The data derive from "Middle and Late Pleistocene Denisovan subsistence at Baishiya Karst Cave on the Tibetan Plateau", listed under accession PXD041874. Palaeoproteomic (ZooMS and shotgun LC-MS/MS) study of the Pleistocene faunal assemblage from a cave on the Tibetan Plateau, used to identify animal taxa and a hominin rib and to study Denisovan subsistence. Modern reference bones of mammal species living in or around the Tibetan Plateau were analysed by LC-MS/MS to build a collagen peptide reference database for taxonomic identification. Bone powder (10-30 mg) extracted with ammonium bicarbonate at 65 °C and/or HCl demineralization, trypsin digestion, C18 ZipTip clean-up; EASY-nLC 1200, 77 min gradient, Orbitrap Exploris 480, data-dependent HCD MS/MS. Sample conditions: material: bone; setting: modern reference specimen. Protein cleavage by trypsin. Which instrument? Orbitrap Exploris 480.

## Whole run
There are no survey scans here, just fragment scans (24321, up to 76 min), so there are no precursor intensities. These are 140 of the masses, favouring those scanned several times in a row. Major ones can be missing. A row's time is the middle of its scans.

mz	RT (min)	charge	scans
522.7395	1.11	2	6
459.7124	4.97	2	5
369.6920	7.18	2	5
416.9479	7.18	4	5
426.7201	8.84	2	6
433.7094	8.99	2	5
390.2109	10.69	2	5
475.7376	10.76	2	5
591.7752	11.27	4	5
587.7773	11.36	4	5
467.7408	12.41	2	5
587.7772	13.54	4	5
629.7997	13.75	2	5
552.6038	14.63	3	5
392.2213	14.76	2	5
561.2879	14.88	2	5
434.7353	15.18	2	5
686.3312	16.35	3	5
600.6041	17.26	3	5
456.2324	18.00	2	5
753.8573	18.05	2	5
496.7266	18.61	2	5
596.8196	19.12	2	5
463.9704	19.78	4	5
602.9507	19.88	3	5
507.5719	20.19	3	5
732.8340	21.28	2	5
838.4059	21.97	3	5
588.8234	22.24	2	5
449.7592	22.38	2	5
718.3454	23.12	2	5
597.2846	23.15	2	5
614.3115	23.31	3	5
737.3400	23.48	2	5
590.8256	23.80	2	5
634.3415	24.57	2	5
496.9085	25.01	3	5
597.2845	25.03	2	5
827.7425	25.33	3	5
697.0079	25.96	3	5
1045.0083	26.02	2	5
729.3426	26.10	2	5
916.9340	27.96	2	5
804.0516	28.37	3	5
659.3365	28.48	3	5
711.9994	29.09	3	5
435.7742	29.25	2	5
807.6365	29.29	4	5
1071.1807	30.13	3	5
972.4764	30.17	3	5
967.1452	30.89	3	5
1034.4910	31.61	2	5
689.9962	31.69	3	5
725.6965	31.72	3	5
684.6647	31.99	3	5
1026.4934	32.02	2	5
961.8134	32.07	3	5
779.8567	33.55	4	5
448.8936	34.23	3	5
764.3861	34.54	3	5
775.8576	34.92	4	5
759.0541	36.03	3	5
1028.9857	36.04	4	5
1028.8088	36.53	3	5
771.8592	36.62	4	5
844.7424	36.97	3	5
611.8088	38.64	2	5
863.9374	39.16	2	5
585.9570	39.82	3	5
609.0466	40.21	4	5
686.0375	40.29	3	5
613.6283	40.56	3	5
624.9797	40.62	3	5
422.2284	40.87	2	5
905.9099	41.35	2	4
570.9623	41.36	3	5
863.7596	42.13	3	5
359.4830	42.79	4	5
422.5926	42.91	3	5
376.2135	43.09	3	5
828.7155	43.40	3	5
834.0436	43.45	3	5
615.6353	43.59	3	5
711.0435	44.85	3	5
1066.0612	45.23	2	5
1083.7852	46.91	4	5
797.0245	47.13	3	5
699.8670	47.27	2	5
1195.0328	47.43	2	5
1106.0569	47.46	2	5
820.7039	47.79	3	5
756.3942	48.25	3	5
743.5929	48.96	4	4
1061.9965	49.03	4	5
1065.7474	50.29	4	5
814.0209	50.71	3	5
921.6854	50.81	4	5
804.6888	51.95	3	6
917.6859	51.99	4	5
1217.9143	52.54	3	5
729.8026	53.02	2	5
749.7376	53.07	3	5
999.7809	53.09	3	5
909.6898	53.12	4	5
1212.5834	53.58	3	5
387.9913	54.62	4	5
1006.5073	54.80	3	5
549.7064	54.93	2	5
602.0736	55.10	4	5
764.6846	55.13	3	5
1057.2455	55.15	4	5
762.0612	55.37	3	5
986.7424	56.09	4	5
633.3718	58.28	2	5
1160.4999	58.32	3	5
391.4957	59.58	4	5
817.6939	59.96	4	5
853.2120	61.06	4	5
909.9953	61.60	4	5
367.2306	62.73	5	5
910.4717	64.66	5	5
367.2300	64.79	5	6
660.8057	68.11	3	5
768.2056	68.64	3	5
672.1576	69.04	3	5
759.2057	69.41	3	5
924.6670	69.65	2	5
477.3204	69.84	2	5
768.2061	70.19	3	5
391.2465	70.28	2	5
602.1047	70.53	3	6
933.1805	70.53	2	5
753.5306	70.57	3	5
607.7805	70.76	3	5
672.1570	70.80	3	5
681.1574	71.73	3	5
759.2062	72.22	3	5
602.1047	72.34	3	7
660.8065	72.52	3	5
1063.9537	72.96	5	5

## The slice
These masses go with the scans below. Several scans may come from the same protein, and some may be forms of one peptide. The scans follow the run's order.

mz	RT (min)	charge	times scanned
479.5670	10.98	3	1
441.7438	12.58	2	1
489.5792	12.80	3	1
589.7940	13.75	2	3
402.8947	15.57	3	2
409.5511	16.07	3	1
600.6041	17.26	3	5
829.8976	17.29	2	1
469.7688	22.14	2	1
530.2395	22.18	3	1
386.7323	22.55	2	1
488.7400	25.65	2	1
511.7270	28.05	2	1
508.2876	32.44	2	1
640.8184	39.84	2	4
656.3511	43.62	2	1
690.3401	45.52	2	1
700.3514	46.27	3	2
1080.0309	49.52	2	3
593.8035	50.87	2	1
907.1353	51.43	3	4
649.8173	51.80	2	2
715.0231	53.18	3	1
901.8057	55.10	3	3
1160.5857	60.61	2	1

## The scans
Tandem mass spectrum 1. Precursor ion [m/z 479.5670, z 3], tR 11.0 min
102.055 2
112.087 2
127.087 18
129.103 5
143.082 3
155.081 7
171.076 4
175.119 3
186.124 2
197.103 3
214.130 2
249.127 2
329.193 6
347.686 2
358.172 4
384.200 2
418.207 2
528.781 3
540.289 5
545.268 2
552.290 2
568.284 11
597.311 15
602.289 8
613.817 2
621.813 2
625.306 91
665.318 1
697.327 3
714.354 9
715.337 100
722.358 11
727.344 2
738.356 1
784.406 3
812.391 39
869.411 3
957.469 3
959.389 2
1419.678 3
Annotated peaks:
- 175.119: y1 +R
- 545.268: y5
- 602.289: y6 +G
- 715.337: y7 +P(ox)
- 358.172: y7(2+)
- 812.391: y8 +P
- 869.411: y9 +G
- 155.081: b2 +GP
- 697.327: y7-18
- 127.087: a2
- 143.082: int. P(ox)G-28
- 171.076: int. P(ox)G
- 186.124: int. KG
- 102.055: Imm-E
- 112.087: Imm-R-17
Shortlist:
- GPKGDP(ox)GPP(ox)GAP(ox)GER	long shot
Protein: Collagen alpha-1(VII) chain (GHT09_000006, A0A834R022, Marmota monax), if the peptide is right

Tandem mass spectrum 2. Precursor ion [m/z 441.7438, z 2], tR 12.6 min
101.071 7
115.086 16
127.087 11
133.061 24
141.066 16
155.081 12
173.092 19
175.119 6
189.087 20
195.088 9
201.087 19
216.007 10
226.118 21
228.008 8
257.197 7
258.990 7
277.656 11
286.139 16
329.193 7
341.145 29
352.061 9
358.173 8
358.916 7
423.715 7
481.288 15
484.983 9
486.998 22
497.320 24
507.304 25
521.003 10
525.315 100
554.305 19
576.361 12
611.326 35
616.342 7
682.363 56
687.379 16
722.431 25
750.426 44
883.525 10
Annotated peaks: none made
Shortlist: no reliable match

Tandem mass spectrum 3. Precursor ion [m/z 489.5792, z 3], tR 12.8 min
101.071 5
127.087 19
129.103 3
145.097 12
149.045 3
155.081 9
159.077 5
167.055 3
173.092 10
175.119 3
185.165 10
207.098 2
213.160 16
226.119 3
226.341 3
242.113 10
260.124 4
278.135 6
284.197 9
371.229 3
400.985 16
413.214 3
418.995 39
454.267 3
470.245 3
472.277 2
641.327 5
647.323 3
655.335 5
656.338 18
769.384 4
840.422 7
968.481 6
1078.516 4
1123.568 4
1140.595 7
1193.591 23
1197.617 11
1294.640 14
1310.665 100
Annotated peaks:
- 413.214: y3 +HEK
- 641.327: y5 +EV
- 769.384: y6 +Q
- 840.422: y7 +A
- 968.481: y8 +Q
- 1193.591: y10 +PQ
- 1294.640: y11 +T
- 173.092: b2 +TA
- 129.103: y1-18
- 155.081: b2-18
- 145.097: a2
- 101.071: Imm-Q
Shortlist:
- TATPQQAQEVHEK	near certain
Protein: Triosephosphate isomerase (TPI1, A0A8C6FUZ9, Moschus moschiferus)

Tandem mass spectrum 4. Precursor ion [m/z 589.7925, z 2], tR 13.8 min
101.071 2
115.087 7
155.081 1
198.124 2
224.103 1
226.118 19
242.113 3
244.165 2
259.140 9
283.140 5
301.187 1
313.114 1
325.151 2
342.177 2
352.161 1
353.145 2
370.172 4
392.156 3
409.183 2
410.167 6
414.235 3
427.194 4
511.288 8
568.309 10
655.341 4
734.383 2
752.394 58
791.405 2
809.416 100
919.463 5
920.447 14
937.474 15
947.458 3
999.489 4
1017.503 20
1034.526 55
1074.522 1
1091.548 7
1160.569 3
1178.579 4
Annotated peaks:
- 244.165: y2 +PK
- 301.187: y3 +G
- 752.394: y8
- 809.416: y9 +G
- 937.474: y10 +Q
- 1034.526: y11 +P
- 1091.548: y12 +G
- 242.113: b3 +SGP
- 370.172: b4 +Q
- 427.194: b5 +G
- 734.383: y8-18
- 791.405: y9-18
- 919.463: y10-18
- 920.447: y10-17
- 1017.503: y11-17
- 1074.522: y12-17
- 224.103: b3-18
- 352.161: b4-18
- 353.145: b4-17
- 409.183: b5-18
- 410.167: b5-17
- 342.177: a4
- 1178.579: parent
- 155.081: int. GP
- 198.124: int. PQ-28
- 226.118: int. PQ
- 283.140: int. GPQ
- 101.071: Imm-Q
Shortlist:
- SGPQGEAGPPGPK	likely

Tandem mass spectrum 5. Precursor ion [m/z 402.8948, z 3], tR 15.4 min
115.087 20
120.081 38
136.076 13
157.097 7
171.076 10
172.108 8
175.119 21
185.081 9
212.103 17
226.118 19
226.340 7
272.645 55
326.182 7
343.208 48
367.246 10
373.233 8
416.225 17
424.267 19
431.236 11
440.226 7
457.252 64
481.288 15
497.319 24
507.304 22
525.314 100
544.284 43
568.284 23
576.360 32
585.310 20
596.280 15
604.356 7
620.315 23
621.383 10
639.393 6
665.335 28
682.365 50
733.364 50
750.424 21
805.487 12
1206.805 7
Annotated peaks:
- 175.119: y1 +R
- 343.208: y3 +PA
- 172.108: y3(2+)
- 457.252: y4 +N
- 585.310: y5 +Q
- 682.365: y6 +P
- 367.246: b3 +RPL
- 424.267: b4 +G
- 525.314: b5 +T
- 750.424: b7 +PQ
- 326.182: y3-17
- 440.226: y4-17
- 568.284: y5-17
- 665.335: y6-17
- 507.304: b5-18
- 604.356: b6-18
- 497.319: a5
- 212.103: int. NP
- 226.118: int. PQ
Shortlist:
- RPLGTPQNPAR	near certain
Protein: Collagen type V alpha 1 chain (COL5A1, A0A8C6FR85, Moschus moschiferus)

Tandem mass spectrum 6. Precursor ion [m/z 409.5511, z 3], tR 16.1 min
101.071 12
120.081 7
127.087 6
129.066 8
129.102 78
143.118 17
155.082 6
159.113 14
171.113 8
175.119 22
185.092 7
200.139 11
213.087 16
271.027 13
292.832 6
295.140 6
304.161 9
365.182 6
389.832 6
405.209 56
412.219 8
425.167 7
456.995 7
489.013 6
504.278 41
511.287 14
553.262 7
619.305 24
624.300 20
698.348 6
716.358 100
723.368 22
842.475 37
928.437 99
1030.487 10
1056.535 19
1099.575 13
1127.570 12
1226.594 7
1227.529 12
Annotated peaks:
- 175.119: y1 +R
- 304.161: y2 +E
- 405.209: y3 +T
- 504.278: y4 +V
- 619.305: y5 +D
- 716.358: y6 +P
- 928.437: y8 +PD
- 1056.535: y9 +K
- 1127.570: y10 +A
- 171.113: b2 +VA
- 511.287: b5 +KPD
- 723.368: b7 +PD
- 698.348: y6-18
- 143.118: a2
- 185.092: int. PD-28
- 200.139: int. AK
- 213.087: int. PD
- 412.219: int. AKPD
- 425.167: int. PDPD
Shortlist:
- VAKPDPDVTER	near certain
Protein: Hemopexin (HPX, A0A8C6DY66, Moschus moschiferus)

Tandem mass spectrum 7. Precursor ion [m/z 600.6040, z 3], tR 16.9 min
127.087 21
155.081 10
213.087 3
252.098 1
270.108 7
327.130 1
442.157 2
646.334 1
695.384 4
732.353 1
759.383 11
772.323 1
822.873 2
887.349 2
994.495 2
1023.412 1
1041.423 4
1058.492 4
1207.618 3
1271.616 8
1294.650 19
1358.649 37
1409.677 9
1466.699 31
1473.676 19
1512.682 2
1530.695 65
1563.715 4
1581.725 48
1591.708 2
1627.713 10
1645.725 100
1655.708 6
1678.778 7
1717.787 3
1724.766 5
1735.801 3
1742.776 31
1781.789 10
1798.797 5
Annotated peaks: none made
Shortlist: no reliable match

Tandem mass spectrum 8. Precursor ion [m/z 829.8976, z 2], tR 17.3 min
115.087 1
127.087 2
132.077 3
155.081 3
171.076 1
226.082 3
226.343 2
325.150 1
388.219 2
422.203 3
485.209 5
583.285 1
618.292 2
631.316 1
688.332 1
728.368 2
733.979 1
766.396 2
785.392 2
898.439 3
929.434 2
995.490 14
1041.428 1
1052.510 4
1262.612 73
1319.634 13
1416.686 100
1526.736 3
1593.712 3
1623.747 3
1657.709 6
Annotated peaks:
- 631.316: y7
- 728.368: y8 +P
- 785.392: y9 +G
- 898.439: y10 +P(ox)
- 995.490: y11 +P
- 1052.510: y12 +G
- 583.285: y13(2+) +P(ox)
- 1262.612: y14 +P
- 1319.634: y15 +G
- 1416.686: y16 +P
- 1526.736: y17-18
- 226.082: b2-17
- 127.087: int. PG-28
- 155.081: int. PG
- 171.076: int. P(ox)G
- 325.150: int. GPP(ox)G
- 422.203: int. PGPP(ox)G
Shortlist:
- NQPGPP(ox)GPP(ox)GPP(ox)GSAGAR	likely
Protein: Collagen alpha-1(XII) chain (COL12A1, A0A8C6CW89, Moschus moschiferus), if the peptide is right

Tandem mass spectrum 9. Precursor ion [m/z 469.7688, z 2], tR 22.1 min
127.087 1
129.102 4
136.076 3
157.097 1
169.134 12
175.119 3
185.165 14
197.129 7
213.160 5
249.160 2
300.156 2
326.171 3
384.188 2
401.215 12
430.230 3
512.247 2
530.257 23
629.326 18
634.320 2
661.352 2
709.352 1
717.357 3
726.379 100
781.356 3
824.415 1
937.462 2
Annotated peaks:
- 175.119: y1 +R
- 401.215: y3 +PE
- 530.257: y4 +E
- 629.326: y5 +V
- 726.379: y6 +P
- 213.160: b2 +IV
- 384.188: y3-17
- 512.247: y4-18
- 709.352: y6-17
- 185.165: a2
- 169.134: int. VP-28
- 197.129: int. VP
- 326.171: int. PVE
Shortlist:
- IVPVEPER	near certain
Protein: Collagen alpha-1(XII) chain (MONAX_5E042102, A0A5E4D667, Marmota monax)

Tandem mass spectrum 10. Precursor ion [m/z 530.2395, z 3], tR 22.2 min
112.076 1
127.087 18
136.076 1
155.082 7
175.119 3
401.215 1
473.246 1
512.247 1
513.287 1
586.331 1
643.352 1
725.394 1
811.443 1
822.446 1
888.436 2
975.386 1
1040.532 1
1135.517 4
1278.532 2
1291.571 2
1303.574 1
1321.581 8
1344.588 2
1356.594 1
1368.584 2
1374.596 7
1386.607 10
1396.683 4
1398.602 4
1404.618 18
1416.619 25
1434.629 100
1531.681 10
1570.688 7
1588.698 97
Annotated peaks: none made
Shortlist: unknown

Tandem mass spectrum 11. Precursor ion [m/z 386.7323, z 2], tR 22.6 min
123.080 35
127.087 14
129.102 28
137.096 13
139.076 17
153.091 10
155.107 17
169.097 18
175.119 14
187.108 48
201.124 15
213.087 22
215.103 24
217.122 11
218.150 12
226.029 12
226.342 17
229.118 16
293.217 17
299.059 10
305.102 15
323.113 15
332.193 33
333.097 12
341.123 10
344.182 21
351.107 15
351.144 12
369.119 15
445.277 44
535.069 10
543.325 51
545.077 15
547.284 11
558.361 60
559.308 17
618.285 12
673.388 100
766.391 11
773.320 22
Annotated peaks:
- 218.150: y2 +AK
- 332.193: y3 +N
- 445.277: y4 +I
- 558.361: y5 +I
- 673.388: y6 +D
- 215.103: b2 +VD
- 129.102: y1-18
- 201.124: y2-17
- 187.108: a2
Shortlist:
- VDIINAK	very likely
Protein: Triosephosphate isomerase (TPI1, A0A8C6FUZ9, Moschus moschiferus)

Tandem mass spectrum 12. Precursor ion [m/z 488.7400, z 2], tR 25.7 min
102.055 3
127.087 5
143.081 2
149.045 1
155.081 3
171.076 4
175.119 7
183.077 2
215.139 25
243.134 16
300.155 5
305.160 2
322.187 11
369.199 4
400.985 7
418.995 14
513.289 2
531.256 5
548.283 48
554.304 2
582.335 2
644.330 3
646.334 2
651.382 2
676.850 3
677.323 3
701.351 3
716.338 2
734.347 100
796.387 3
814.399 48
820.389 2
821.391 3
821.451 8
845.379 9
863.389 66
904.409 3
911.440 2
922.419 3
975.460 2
Annotated peaks:
- 175.119: y1 +R
- 322.187: y2 +F
- 548.283: y4 +PE
- 677.323: y5 +E
- 734.347: y6 +G
- 863.389: y7 +E
- 243.134: b2 +LE
- 300.155: b3 +G
- 305.160: y2-17
- 531.256: y4-17
- 716.338: y6-18
- 845.379: y7-18
- 215.139: a2
- 102.055: Imm-E
Shortlist:
- LEGEPEFR	toss-up
- ELGEPEFR	long shot
Two adjacent residues could be the other way round.

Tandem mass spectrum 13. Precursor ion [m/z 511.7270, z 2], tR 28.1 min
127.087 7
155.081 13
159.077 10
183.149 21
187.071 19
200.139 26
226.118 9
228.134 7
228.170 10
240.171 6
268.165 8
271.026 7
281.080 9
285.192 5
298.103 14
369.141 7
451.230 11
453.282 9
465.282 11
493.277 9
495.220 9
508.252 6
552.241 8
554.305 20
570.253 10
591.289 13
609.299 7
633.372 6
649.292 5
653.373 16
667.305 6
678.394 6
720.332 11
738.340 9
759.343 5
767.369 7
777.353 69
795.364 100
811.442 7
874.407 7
Annotated peaks:
- 281.080: y2 +M(ox)D
- 228.134: b2 +NI
- 200.139: a2
Shortlist:
- NIDASQLM(ox)D	long shot
Protein: Collagen type V alpha 1 chain (COL5A1, A0A8C6FR85, Moschus moschiferus), if the peptide is right

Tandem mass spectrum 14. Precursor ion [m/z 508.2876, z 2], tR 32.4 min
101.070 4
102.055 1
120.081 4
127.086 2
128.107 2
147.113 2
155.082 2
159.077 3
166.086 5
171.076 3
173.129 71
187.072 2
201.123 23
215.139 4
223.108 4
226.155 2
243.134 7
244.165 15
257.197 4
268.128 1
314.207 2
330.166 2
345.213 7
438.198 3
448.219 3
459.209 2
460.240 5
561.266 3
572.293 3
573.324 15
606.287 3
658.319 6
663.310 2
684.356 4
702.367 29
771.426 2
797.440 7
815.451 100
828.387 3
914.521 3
Annotated peaks:
- 147.113: y1 +K
- 244.165: y2 +P
- 345.213: y3 +T
- 460.240: y4 +N(deam)
- 573.324: y5 +I
- 702.367: y6 +E
- 815.451: y7 +I
- 914.521: y8 +V
- 201.123: b2 +TV
- 314.207: b3 +I
- 226.155: y2-18
- 684.356: y6-18
- 797.440: y7-18
- 173.129: a2
- 215.139: int. IE-28
- 243.134: int. IE
- 330.166: int. IN(deam)T
- 459.209: int. EIN(deam)T
- 102.055: Imm-E
Shortlist:
- TVIEIN(deam)TPK	near certain
Protein: Collagen type XI alpha 1 chain (COL11A1, A0A8C6DT78, Moschus moschiferus)

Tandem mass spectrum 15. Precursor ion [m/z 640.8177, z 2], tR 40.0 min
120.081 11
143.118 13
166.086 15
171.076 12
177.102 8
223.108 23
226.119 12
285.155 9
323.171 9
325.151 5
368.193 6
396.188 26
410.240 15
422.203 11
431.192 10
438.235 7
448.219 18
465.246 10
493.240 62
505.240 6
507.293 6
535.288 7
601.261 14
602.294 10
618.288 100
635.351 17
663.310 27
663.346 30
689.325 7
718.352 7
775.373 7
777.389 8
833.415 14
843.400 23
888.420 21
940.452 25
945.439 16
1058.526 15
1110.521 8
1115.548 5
Annotated peaks:
- 448.219: y4
- 689.325: y6 +P(ox)Q
- 843.400: y8 +PG
- 422.203: y8(2+)
- 940.452: y9 +P
- 1110.521: y11 +P(ox)G
- 438.235: b5
- 535.288: b6 +P
- 833.415: b9 +GP(ox)Q
- 431.192: y4-17
- 323.171: b4-18
- 143.118: a2
- 410.240: a5
- 507.293: a6
- 396.188: int. PGP(ox)Q
- 493.240: int. PPGP(ox)Q
Shortlist:
- GLP(ox)GPPGP(ox)QGESR	toss-up
- GLP(ox)GPP(ox)GPQGESR	long shot
The fragments leave the site open.
Protein: Collagen alpha-1(XII) chain (COL12A1, A0A8C6CW89, Moschus moschiferus), if the peptide is right

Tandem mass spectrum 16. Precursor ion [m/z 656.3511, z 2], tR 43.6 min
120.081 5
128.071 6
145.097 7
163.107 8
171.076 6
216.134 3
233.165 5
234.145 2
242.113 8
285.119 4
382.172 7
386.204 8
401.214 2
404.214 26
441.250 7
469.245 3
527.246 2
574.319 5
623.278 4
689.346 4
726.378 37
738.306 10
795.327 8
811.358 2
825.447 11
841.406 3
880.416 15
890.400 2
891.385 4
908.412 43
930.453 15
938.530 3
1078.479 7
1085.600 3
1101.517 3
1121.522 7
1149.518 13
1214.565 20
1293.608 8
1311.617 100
Annotated peaks:
- 401.214: y3 +PER
- 726.378: y6 +PVE
- 825.447: y7 +V
- 938.530: y8 +I
- 1085.600: y9 +F
- 469.245: b4-18
- 120.081: Imm-F
Shortlist:
- EPFIVPVEPER	near certain
Protein: Collagen alpha-1(XII) chain (MONAX_5E042102, A0A5E4D667, Marmota monax)

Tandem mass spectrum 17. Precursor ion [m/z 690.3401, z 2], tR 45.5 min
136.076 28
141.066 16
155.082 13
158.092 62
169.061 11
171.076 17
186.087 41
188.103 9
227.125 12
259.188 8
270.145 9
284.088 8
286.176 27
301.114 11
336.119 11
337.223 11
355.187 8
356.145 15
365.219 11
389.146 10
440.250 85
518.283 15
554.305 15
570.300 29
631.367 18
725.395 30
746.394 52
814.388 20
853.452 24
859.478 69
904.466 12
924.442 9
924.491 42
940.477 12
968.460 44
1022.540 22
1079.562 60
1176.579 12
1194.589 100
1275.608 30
Annotated peaks:
- 518.283: y4
- 631.367: y5 +L
- 746.394: y6 +D
- 859.478: y7 +I
- 1022.540: y8 +Y
- 1079.562: y9 +G
- 1194.589: y10 +D
- 186.087: b2 +NA
- 301.114: b3 +D
- 1176.579: y10-18
- 169.061: b2-17
- 284.088: b3-17
- 158.092: a2
- 336.119: int. DGY
- 136.076: Imm-Y
Shortlist:
- NADGYIDLEELK	near certain
Protein: Troponin C, slow skeletal and cardiac muscles (TNNC1, A0A8C6D858, Moschus moschiferus)

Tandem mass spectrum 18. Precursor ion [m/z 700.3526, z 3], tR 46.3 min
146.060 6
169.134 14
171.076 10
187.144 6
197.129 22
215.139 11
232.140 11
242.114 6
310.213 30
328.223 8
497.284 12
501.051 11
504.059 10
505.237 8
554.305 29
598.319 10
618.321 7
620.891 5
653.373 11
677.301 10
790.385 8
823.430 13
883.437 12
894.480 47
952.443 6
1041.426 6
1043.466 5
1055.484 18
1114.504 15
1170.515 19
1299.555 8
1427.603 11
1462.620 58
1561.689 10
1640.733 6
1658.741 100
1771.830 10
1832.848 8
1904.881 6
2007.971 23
Annotated peaks:
- 232.140: y2 +GR
- 505.237: y5 +TGN(deam)
- 618.321: y6 +L
- 883.437: y9 +GAH
- 1055.484: y11 +GD
- 1170.515: y12 +D
- 1299.555: y13 +E
- 1462.620: y14 +Y
- 215.139: b2 +IT
- 197.129: b2-18
- 187.144: a2
- 310.213: int. VIP
Shortlist:
- ITVIPIYEDGDGAHLTGN(deam)GR	likely
- ITIVPIYEDGDGAHLTGN(deam)GR	long shot
Two adjacent residues could be the other way round.
Protein: Collagen alpha-1(XII) chain (COL12A1, A0A8C5Z2S0, Marmota marmota), if the peptide is right

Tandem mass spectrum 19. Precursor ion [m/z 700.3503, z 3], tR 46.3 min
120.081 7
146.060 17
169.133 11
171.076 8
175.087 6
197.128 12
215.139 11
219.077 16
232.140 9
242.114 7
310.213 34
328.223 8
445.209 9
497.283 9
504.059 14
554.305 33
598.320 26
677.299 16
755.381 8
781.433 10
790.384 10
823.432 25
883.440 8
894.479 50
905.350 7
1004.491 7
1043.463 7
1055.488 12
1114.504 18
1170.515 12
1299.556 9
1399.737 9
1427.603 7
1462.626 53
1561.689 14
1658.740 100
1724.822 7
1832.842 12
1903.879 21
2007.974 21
Annotated peaks:
- 232.140: y2 +GR
- 755.381: y7
- 883.440: y9 +GA
- 1055.488: y11 +GD
- 1170.515: y12 +D
- 1299.556: y13 +E
- 1462.626: y14 +Y
- 215.139: b2 +IT
- 197.128: b2-18
Shortlist:
- ITVIPIYEDGDGAHLTGN(deam)GR	likely
- ITIVPIYEDGDGAHLTGN(deam)GR	long shot
Two adjacent residues could be the other way round.
Protein: Collagen alpha-1(XII) chain (COL12A1, A0A8C5Z2S0, Marmota marmota), if the peptide is right

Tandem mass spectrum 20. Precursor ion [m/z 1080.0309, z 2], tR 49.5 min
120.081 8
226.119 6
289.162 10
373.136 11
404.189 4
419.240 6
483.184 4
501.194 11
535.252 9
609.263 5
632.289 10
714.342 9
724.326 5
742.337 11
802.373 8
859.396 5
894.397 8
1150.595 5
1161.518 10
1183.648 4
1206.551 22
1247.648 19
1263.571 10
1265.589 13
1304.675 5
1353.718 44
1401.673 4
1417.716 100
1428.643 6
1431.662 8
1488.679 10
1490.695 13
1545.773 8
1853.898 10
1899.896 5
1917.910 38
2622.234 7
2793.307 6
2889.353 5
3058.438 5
Annotated peaks:
- 419.240: y3 +PFR
- 1150.595: y10
- 1247.648: y11 +P
- 1304.675: y12 +G
- 1417.716: y13 +P(ox)
- 1545.773: y15 +GA
- 1917.910: y19
- 742.337: b9
- 1183.648: y11-64
- 1353.718: y13-64
- 1853.898: y19-64
- 1899.896: y19-18
- 724.326: b9-18
- 894.397: b11-18
- 1161.518: b14-18
- 714.342: a9
- 373.136: int. P(ox)GSD
- 501.194: int. P(ox)GSDGA
- 120.081: Imm-F
Shortlist:
- AGLP(ox)GSDGAP(ox)GPP(ox)GTSLM(ox)LPFR	long shot
Protein: Collagen alpha-2(XI) chain (COL11A2, A0A8C6AE71, Marmota marmota), if the peptide is right

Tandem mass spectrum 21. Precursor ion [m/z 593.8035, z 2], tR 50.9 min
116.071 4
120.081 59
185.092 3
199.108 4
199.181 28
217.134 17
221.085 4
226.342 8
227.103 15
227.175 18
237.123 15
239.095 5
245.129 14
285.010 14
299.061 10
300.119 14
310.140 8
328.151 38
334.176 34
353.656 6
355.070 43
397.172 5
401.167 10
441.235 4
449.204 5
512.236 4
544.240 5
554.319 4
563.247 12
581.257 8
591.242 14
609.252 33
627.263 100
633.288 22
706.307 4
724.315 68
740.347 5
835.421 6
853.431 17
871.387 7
Annotated peaks:
- 237.123: y2 +FA
- 334.176: y3 +P
- 449.204: y4 +D
- 633.288: y6 +PS
- 227.175: b2 +LL
- 554.319: b5 +PET
- 853.431: b8 +PSD
- 835.421: b8-18
- 199.181: a2
- 300.119: int. PSD
- 310.140: int. PET-18
- 328.151: int. PET
- 397.172: int. PSDP
- 401.167: int. TPSD
- 441.235: int. LPET
- 512.236: int. PETPS
- 544.240: int. PSDPF
- 627.263: int. PETPSD
- 120.081: Imm-F
Shortlist:
- LLPETPSDPFA	near certain
Protein: Collagen alpha-1(XII) chain (COL12A1, A0A8C6CW89, Moschus moschiferus)

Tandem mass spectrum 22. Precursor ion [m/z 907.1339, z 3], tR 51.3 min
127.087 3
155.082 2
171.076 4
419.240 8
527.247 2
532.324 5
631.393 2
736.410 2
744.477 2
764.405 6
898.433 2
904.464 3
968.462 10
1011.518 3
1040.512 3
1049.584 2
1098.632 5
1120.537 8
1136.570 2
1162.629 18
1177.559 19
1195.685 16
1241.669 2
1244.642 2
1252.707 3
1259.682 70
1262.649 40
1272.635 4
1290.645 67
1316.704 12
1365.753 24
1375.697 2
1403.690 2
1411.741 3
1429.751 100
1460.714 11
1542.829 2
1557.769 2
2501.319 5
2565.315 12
Annotated peaks:
- 419.240: y3 +PFR
- 532.324: y4 +L
- 631.393: y5 +V
- 744.477: y6 +L
- 1049.584: y9 +GTM(ox)
- 1162.629: y10 +P(ox)
- 1259.682: y11 +P
- 1316.704: y12 +G
- 1429.751: y13 +P(ox)
- 1542.829: y14 +L
- 2565.315: y25
- 155.082: b2 +GP
- 764.405: b8
- 1120.537: b12
- 1177.559: b13 +G
- 1290.645: b14 +L
- 1403.690: b15 +P(ox)
- 1460.714: b16 +G
- 1557.769: b17 +P
- 1098.632: y10-64
- 1195.685: y11-64
- 1241.669: y11-18
- 1252.707: y12-64
- 1365.753: y13-64
- 1411.741: y13-18
- 2501.319: y25-64
- 1272.635: b14-18
- 127.087: a2
- 736.410: a8
- 1262.649: a14
- 1375.697: a15
- 171.076: int. P(ox)G
- 527.247: int. P(ox)GADGL
Shortlist:
- GPP(ox)GRP(ox)GLP(ox)GADGLP(ox)GPP(ox)GTM(ox)LVLPFR	likely
Protein: Collagen type XI alpha 1 chain (COL11A1, A0A8C6DT78, Moschus moschiferus), if the peptide is right

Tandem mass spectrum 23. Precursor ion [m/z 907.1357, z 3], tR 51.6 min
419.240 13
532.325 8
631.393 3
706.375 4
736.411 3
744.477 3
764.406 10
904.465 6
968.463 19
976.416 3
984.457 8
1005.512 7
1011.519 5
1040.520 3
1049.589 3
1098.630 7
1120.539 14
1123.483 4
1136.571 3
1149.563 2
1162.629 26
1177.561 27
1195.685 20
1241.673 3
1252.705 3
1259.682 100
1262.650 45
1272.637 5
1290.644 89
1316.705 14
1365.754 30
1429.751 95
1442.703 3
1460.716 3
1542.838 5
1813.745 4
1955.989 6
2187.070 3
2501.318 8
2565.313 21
Annotated peaks:
- 419.240: y3 +PFR
- 532.325: y4 +L
- 631.393: y5 +V
- 744.477: y6 +L
- 1049.589: y9 +GTM(ox)
- 1162.629: y10 +P(ox)
- 1259.682: y11 +P
- 1316.705: y12 +G
- 1429.751: y13 +P(ox)
- 1542.838: y14 +L
- 1955.989: y19
- 2565.313: y25
- 764.406: b8
- 1005.512: b11 +P(ox)GA
- 1120.539: b12 +D
- 1177.561: b13 +G
- 1290.644: b14 +L
- 1460.716: b16 +P(ox)G
- 1098.630: y10-64
- 1195.685: y11-64
- 1241.673: y11-18
- 1252.705: y12-64
- 1365.754: y13-64
- 706.375: y13-18(2+)
- 2501.318: y25-64
- 1272.637: b14-18
- 1442.703: b16-18
- 736.411: a8
- 1149.563: a13
- 1262.650: a14
Shortlist:
- GPP(ox)GRP(ox)GLP(ox)GADGLP(ox)GPP(ox)GTM(ox)LVLPFR	likely
Protein: Collagen type XI alpha 1 chain (COL11A1, A0A8C6DT78, Moschus moschiferus), if the peptide is right

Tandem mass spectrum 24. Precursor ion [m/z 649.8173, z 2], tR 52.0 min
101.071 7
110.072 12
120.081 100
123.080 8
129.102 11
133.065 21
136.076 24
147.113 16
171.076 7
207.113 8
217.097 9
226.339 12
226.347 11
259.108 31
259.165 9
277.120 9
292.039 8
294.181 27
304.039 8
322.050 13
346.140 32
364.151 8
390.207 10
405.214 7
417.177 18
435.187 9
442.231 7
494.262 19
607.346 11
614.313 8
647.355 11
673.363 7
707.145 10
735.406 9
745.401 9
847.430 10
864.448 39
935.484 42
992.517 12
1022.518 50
Annotated peaks:
- 147.113: y1 +K
- 294.181: y2 +F
- 494.262: y4 +AE
- 607.346: y5 +I
- 735.406: y6 +Q
- 864.448: y7 +E
- 935.484: y8 +A
- 1022.518: y9 +S
- 277.120: b2 +(ac)-SF
- 364.151: b3 +S
- 435.187: b4 +A
- 129.102: y1-18
- 405.214: y3-18
- 259.108: b2-18
- 346.140: b3-18
- 417.177: b4-18
- 442.231: int. AEQI
- 101.071: Imm-Q
- 120.081: Imm-F
Shortlist:
- (ac)-SFSAEQIAEFK	near certain
Protein: Myosin light chain 1/3, skeletal muscle isoform (MYL1, A0A8C6E691, Moschus moschiferus)

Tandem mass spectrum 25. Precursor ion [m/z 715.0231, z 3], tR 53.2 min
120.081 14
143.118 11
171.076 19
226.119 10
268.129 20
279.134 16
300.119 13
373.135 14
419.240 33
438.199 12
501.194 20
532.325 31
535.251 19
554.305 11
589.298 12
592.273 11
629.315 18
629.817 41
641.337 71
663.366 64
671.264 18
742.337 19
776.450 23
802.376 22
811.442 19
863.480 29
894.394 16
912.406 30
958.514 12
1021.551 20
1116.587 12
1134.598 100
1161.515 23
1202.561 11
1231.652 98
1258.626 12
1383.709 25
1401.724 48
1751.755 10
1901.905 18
Annotated peaks:
- 419.240: y3 +PFR
- 532.325: y4 +L
- 663.366: y5 +M
- 776.450: y6 +L
- 863.480: y7 +S
- 1021.551: y9 +GT
- 1134.598: y10 +P(ox)
- 1231.652: y11 +P
- 1401.724: y13 +P(ox)G
- 1901.905: y19
- 742.337: b9
- 912.406: b11 +P(ox)G
- 1116.587: y10-18
- 1383.709: y13-18
- 894.394: b11-18
- 1161.515: b14-18
- 171.076: int. P(ox)G
- 268.129: int. P(ox)GP
- 373.135: int. P(ox)GSD
- 438.199: int. P(ox)GPP(ox)G
- 501.194: int. P(ox)GSDGA
- 120.081: Imm-F
Shortlist:
- AGLP(ox)GSDGAP(ox)GPP(ox)GTSLMLPFR	long shot
Protein: Collagen alpha-2(XI) chain (COL11A2, A0A8C6AE71, Marmota marmota), if the peptide is right

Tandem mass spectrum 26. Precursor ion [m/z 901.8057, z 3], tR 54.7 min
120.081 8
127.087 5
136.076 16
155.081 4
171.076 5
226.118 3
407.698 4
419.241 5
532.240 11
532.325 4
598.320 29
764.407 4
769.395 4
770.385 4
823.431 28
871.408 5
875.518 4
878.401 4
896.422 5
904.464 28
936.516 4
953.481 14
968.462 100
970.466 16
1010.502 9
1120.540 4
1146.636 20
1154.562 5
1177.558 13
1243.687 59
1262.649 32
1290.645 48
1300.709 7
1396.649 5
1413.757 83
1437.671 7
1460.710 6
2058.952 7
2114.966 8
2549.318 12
Annotated peaks:
- 419.241: y3 +PFR
- 532.325: y4 +L
- 875.518: y7 +MLV
- 1146.636: y10 +P(ox)GT
- 1243.687: y11 +P
- 1300.709: y12 +G
- 1413.757: y13 +P(ox)
- 2549.318: y25
- 155.081: b2 +GP
- 764.407: b8
- 1120.540: b12
- 1177.558: b13 +G
- 1290.645: b14 +L
- 1460.710: b16 +P(ox)G
- 770.385: b17-18(2+)
- 127.087: a2
- 1262.649: a14
- 171.076: int. P(ox)G
- 120.081: Imm-F
Shortlist:
- GPP(ox)GRP(ox)GLP(ox)GADGLP(ox)GPP(ox)GTMLVLPFR	long shot
Protein: Collagen type XI alpha 1 chain (COL11A1, A0A8C6DT78, Moschus moschiferus), if the peptide is right

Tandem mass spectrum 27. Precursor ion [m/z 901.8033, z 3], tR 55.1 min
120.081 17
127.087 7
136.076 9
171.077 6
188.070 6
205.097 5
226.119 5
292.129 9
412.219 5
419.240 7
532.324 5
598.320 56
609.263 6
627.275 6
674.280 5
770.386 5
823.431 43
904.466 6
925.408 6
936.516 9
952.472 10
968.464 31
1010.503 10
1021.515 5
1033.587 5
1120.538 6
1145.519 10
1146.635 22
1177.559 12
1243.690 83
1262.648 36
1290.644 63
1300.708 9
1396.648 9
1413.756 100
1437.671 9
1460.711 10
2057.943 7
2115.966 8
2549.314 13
Annotated peaks:
- 419.240: y3 +PFR
- 532.324: y4 +L
- 1033.587: y9
- 1146.635: y10 +P(ox)
- 1243.690: y11 +P
- 1300.708: y12 +G
- 1413.756: y13 +P(ox)
- 2549.314: y25
- 1120.538: b12
- 1177.559: b13 +G
- 1290.644: b14 +L
- 1460.711: b16 +P(ox)G
- 770.386: b17-18(2+)
- 127.087: a2
- 1262.648: a14
- 171.077: int. P(ox)G
- 120.081: Imm-F
Shortlist:
- GPP(ox)GRP(ox)GLP(ox)GADGLP(ox)GPP(ox)GTMLVLPFR	long shot
- GP(ox)P(ox)GRPGLP(ox)GADGLP(ox)GPP(ox)GTMLVLPFR	long shot
- GP(ox)PGRP(ox)GLP(ox)GADGLP(ox)GPP(ox)GTMLVLPFR	long shot
- GP(ox)P(ox)GRP(ox)GLPGADGLP(ox)GPP(ox)GTMLVLPFR	long shot
The fragments leave the site open.
Protein: Collagen type XI alpha 1 chain (COL11A1, A0A8C6DT78, Moschus moschiferus), if the peptide is right

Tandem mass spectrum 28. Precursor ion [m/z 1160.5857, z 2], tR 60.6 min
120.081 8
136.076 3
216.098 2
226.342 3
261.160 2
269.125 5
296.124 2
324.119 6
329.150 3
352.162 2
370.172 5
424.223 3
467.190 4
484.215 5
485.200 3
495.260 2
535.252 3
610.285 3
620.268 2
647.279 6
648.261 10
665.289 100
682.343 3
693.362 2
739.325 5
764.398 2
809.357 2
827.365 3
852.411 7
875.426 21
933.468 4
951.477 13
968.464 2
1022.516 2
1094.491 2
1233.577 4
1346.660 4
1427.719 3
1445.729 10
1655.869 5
Annotated peaks:
- 296.124: y2 +NY
- 665.289: y6
- 875.426: y8 +PI
- 261.160: b2 +LF
- 424.223: b3 +Y
- 495.260: b4 +A
- 693.362: b6 +PT
- 764.398: b7 +A
- 1233.577: b12
- 1346.660: b13 +L
- 1445.729: b14 +V
- 1655.869: b16 +PI
- 647.279: y6-18
- 648.261: y6-17
- 1427.719: b14-18
- 216.098: int. NT
- 269.125: int. PGN
- 370.172: int. PGNT
- 484.215: int. PGNTN
- 120.081: Imm-F
- 136.076: Imm-Y
Shortlist:
- LFYAPTAGGPEELVPIPGNTNY	very likely
Protein: Collagen alpha-1(XII) chain (COL12A1, A0A8C6CW89, Moschus moschiferus)

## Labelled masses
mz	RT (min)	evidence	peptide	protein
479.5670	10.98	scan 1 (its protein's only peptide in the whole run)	GPKGDP(ox)GPP(ox)GAP(ox)GER (only a guess)	Collagen alpha-1(VII) chain (A0A834R022), if the peptide is right (rests on one peptide)
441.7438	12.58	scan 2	unknown	-
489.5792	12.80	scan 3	TATPQQAQEVHEK	TPI1
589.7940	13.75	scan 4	SGPQGEAGPPGPK (uncertain)	-
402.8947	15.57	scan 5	RPLGTPQNPAR	COL5A1
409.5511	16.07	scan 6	VAKPDPDVTER	HPX
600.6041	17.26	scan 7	unknown	-
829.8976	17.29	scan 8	NQPGPP(ox)GPP(ox)GPP(ox)GSAGAR (uncertain)	COL12A1, if the peptide is right
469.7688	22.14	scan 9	IVPVEPER	Collagen alpha-1(XII) chain (A0A5E4D667)
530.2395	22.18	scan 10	unknown	-
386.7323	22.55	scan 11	VDIINAK	TPI1
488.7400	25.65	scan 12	LEGEPEFR (uncertain)	-
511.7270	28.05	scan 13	NIDASQLM(ox)D (only a guess)	COL5A1, if the peptide is right
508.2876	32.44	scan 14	TVIEIN(deam)TPK	COL11A1
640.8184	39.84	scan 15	GLP(ox)GPPGP(ox)QGESR (only a guess)	COL12A1, if the peptide is right
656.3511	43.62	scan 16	EPFIVPVEPER	Collagen alpha-1(XII) chain (A0A5E4D667)
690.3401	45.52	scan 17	NADGYIDLEELK	TNNC1
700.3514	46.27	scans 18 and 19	ITVIPIYEDGDGAHLTGN(deam)GR (uncertain)	COL12A1, if the peptide is right
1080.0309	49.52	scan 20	AGLP(ox)GSDGAP(ox)GPP(ox)GTSLM(ox)LPFR (only a guess)	COL11A2, if the peptide is right
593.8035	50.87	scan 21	LLPETPSDPFA	COL12A1
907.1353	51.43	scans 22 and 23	GPP(ox)GRP(ox)GLP(ox)GADGLP(ox)GPP(ox)GTM(ox)LVLPFR (uncertain)	COL11A1, if the peptide is right
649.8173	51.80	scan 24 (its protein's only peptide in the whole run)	(ac)-SFSAEQIAEFK	MYL1 (rests on one peptide)
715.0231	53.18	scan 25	AGLP(ox)GSDGAP(ox)GPP(ox)GTSLMLPFR (only a guess)	COL11A2, if the peptide is right
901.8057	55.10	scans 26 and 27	GPP(ox)GRP(ox)GLP(ox)GADGLP(ox)GPP(ox)GTMLVLPFR (only a guess)	COL11A1, if the peptide is right
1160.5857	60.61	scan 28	LFYAPTAGGPEELVPIPGNTNY	COL12A1

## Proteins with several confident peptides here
- Scans 3 and 11: 2 peptides of Triosephosphate isomerase (TPI1, A0A8C6FUZ9, Moschus moschiferus). These scans cover residues 213-225 and 279-285 of its 286 residues.
- Scans 9 and 16: 2 peptides of Collagen alpha-1(XII) chain (MONAX_5E042102, A0A5E4D667, Marmota monax). These scans cover residues 1380-1390 of its 1423 residues.
- Scans 21 and 28: 2 peptides of Collagen alpha-1(XII) chain (COL12A1, A0A8C6CW89, Moschus moschiferus). These scans cover residues 1878-1899 and 2587-2597 of its 3065 residues. Scans 8 and 15 may belong here too.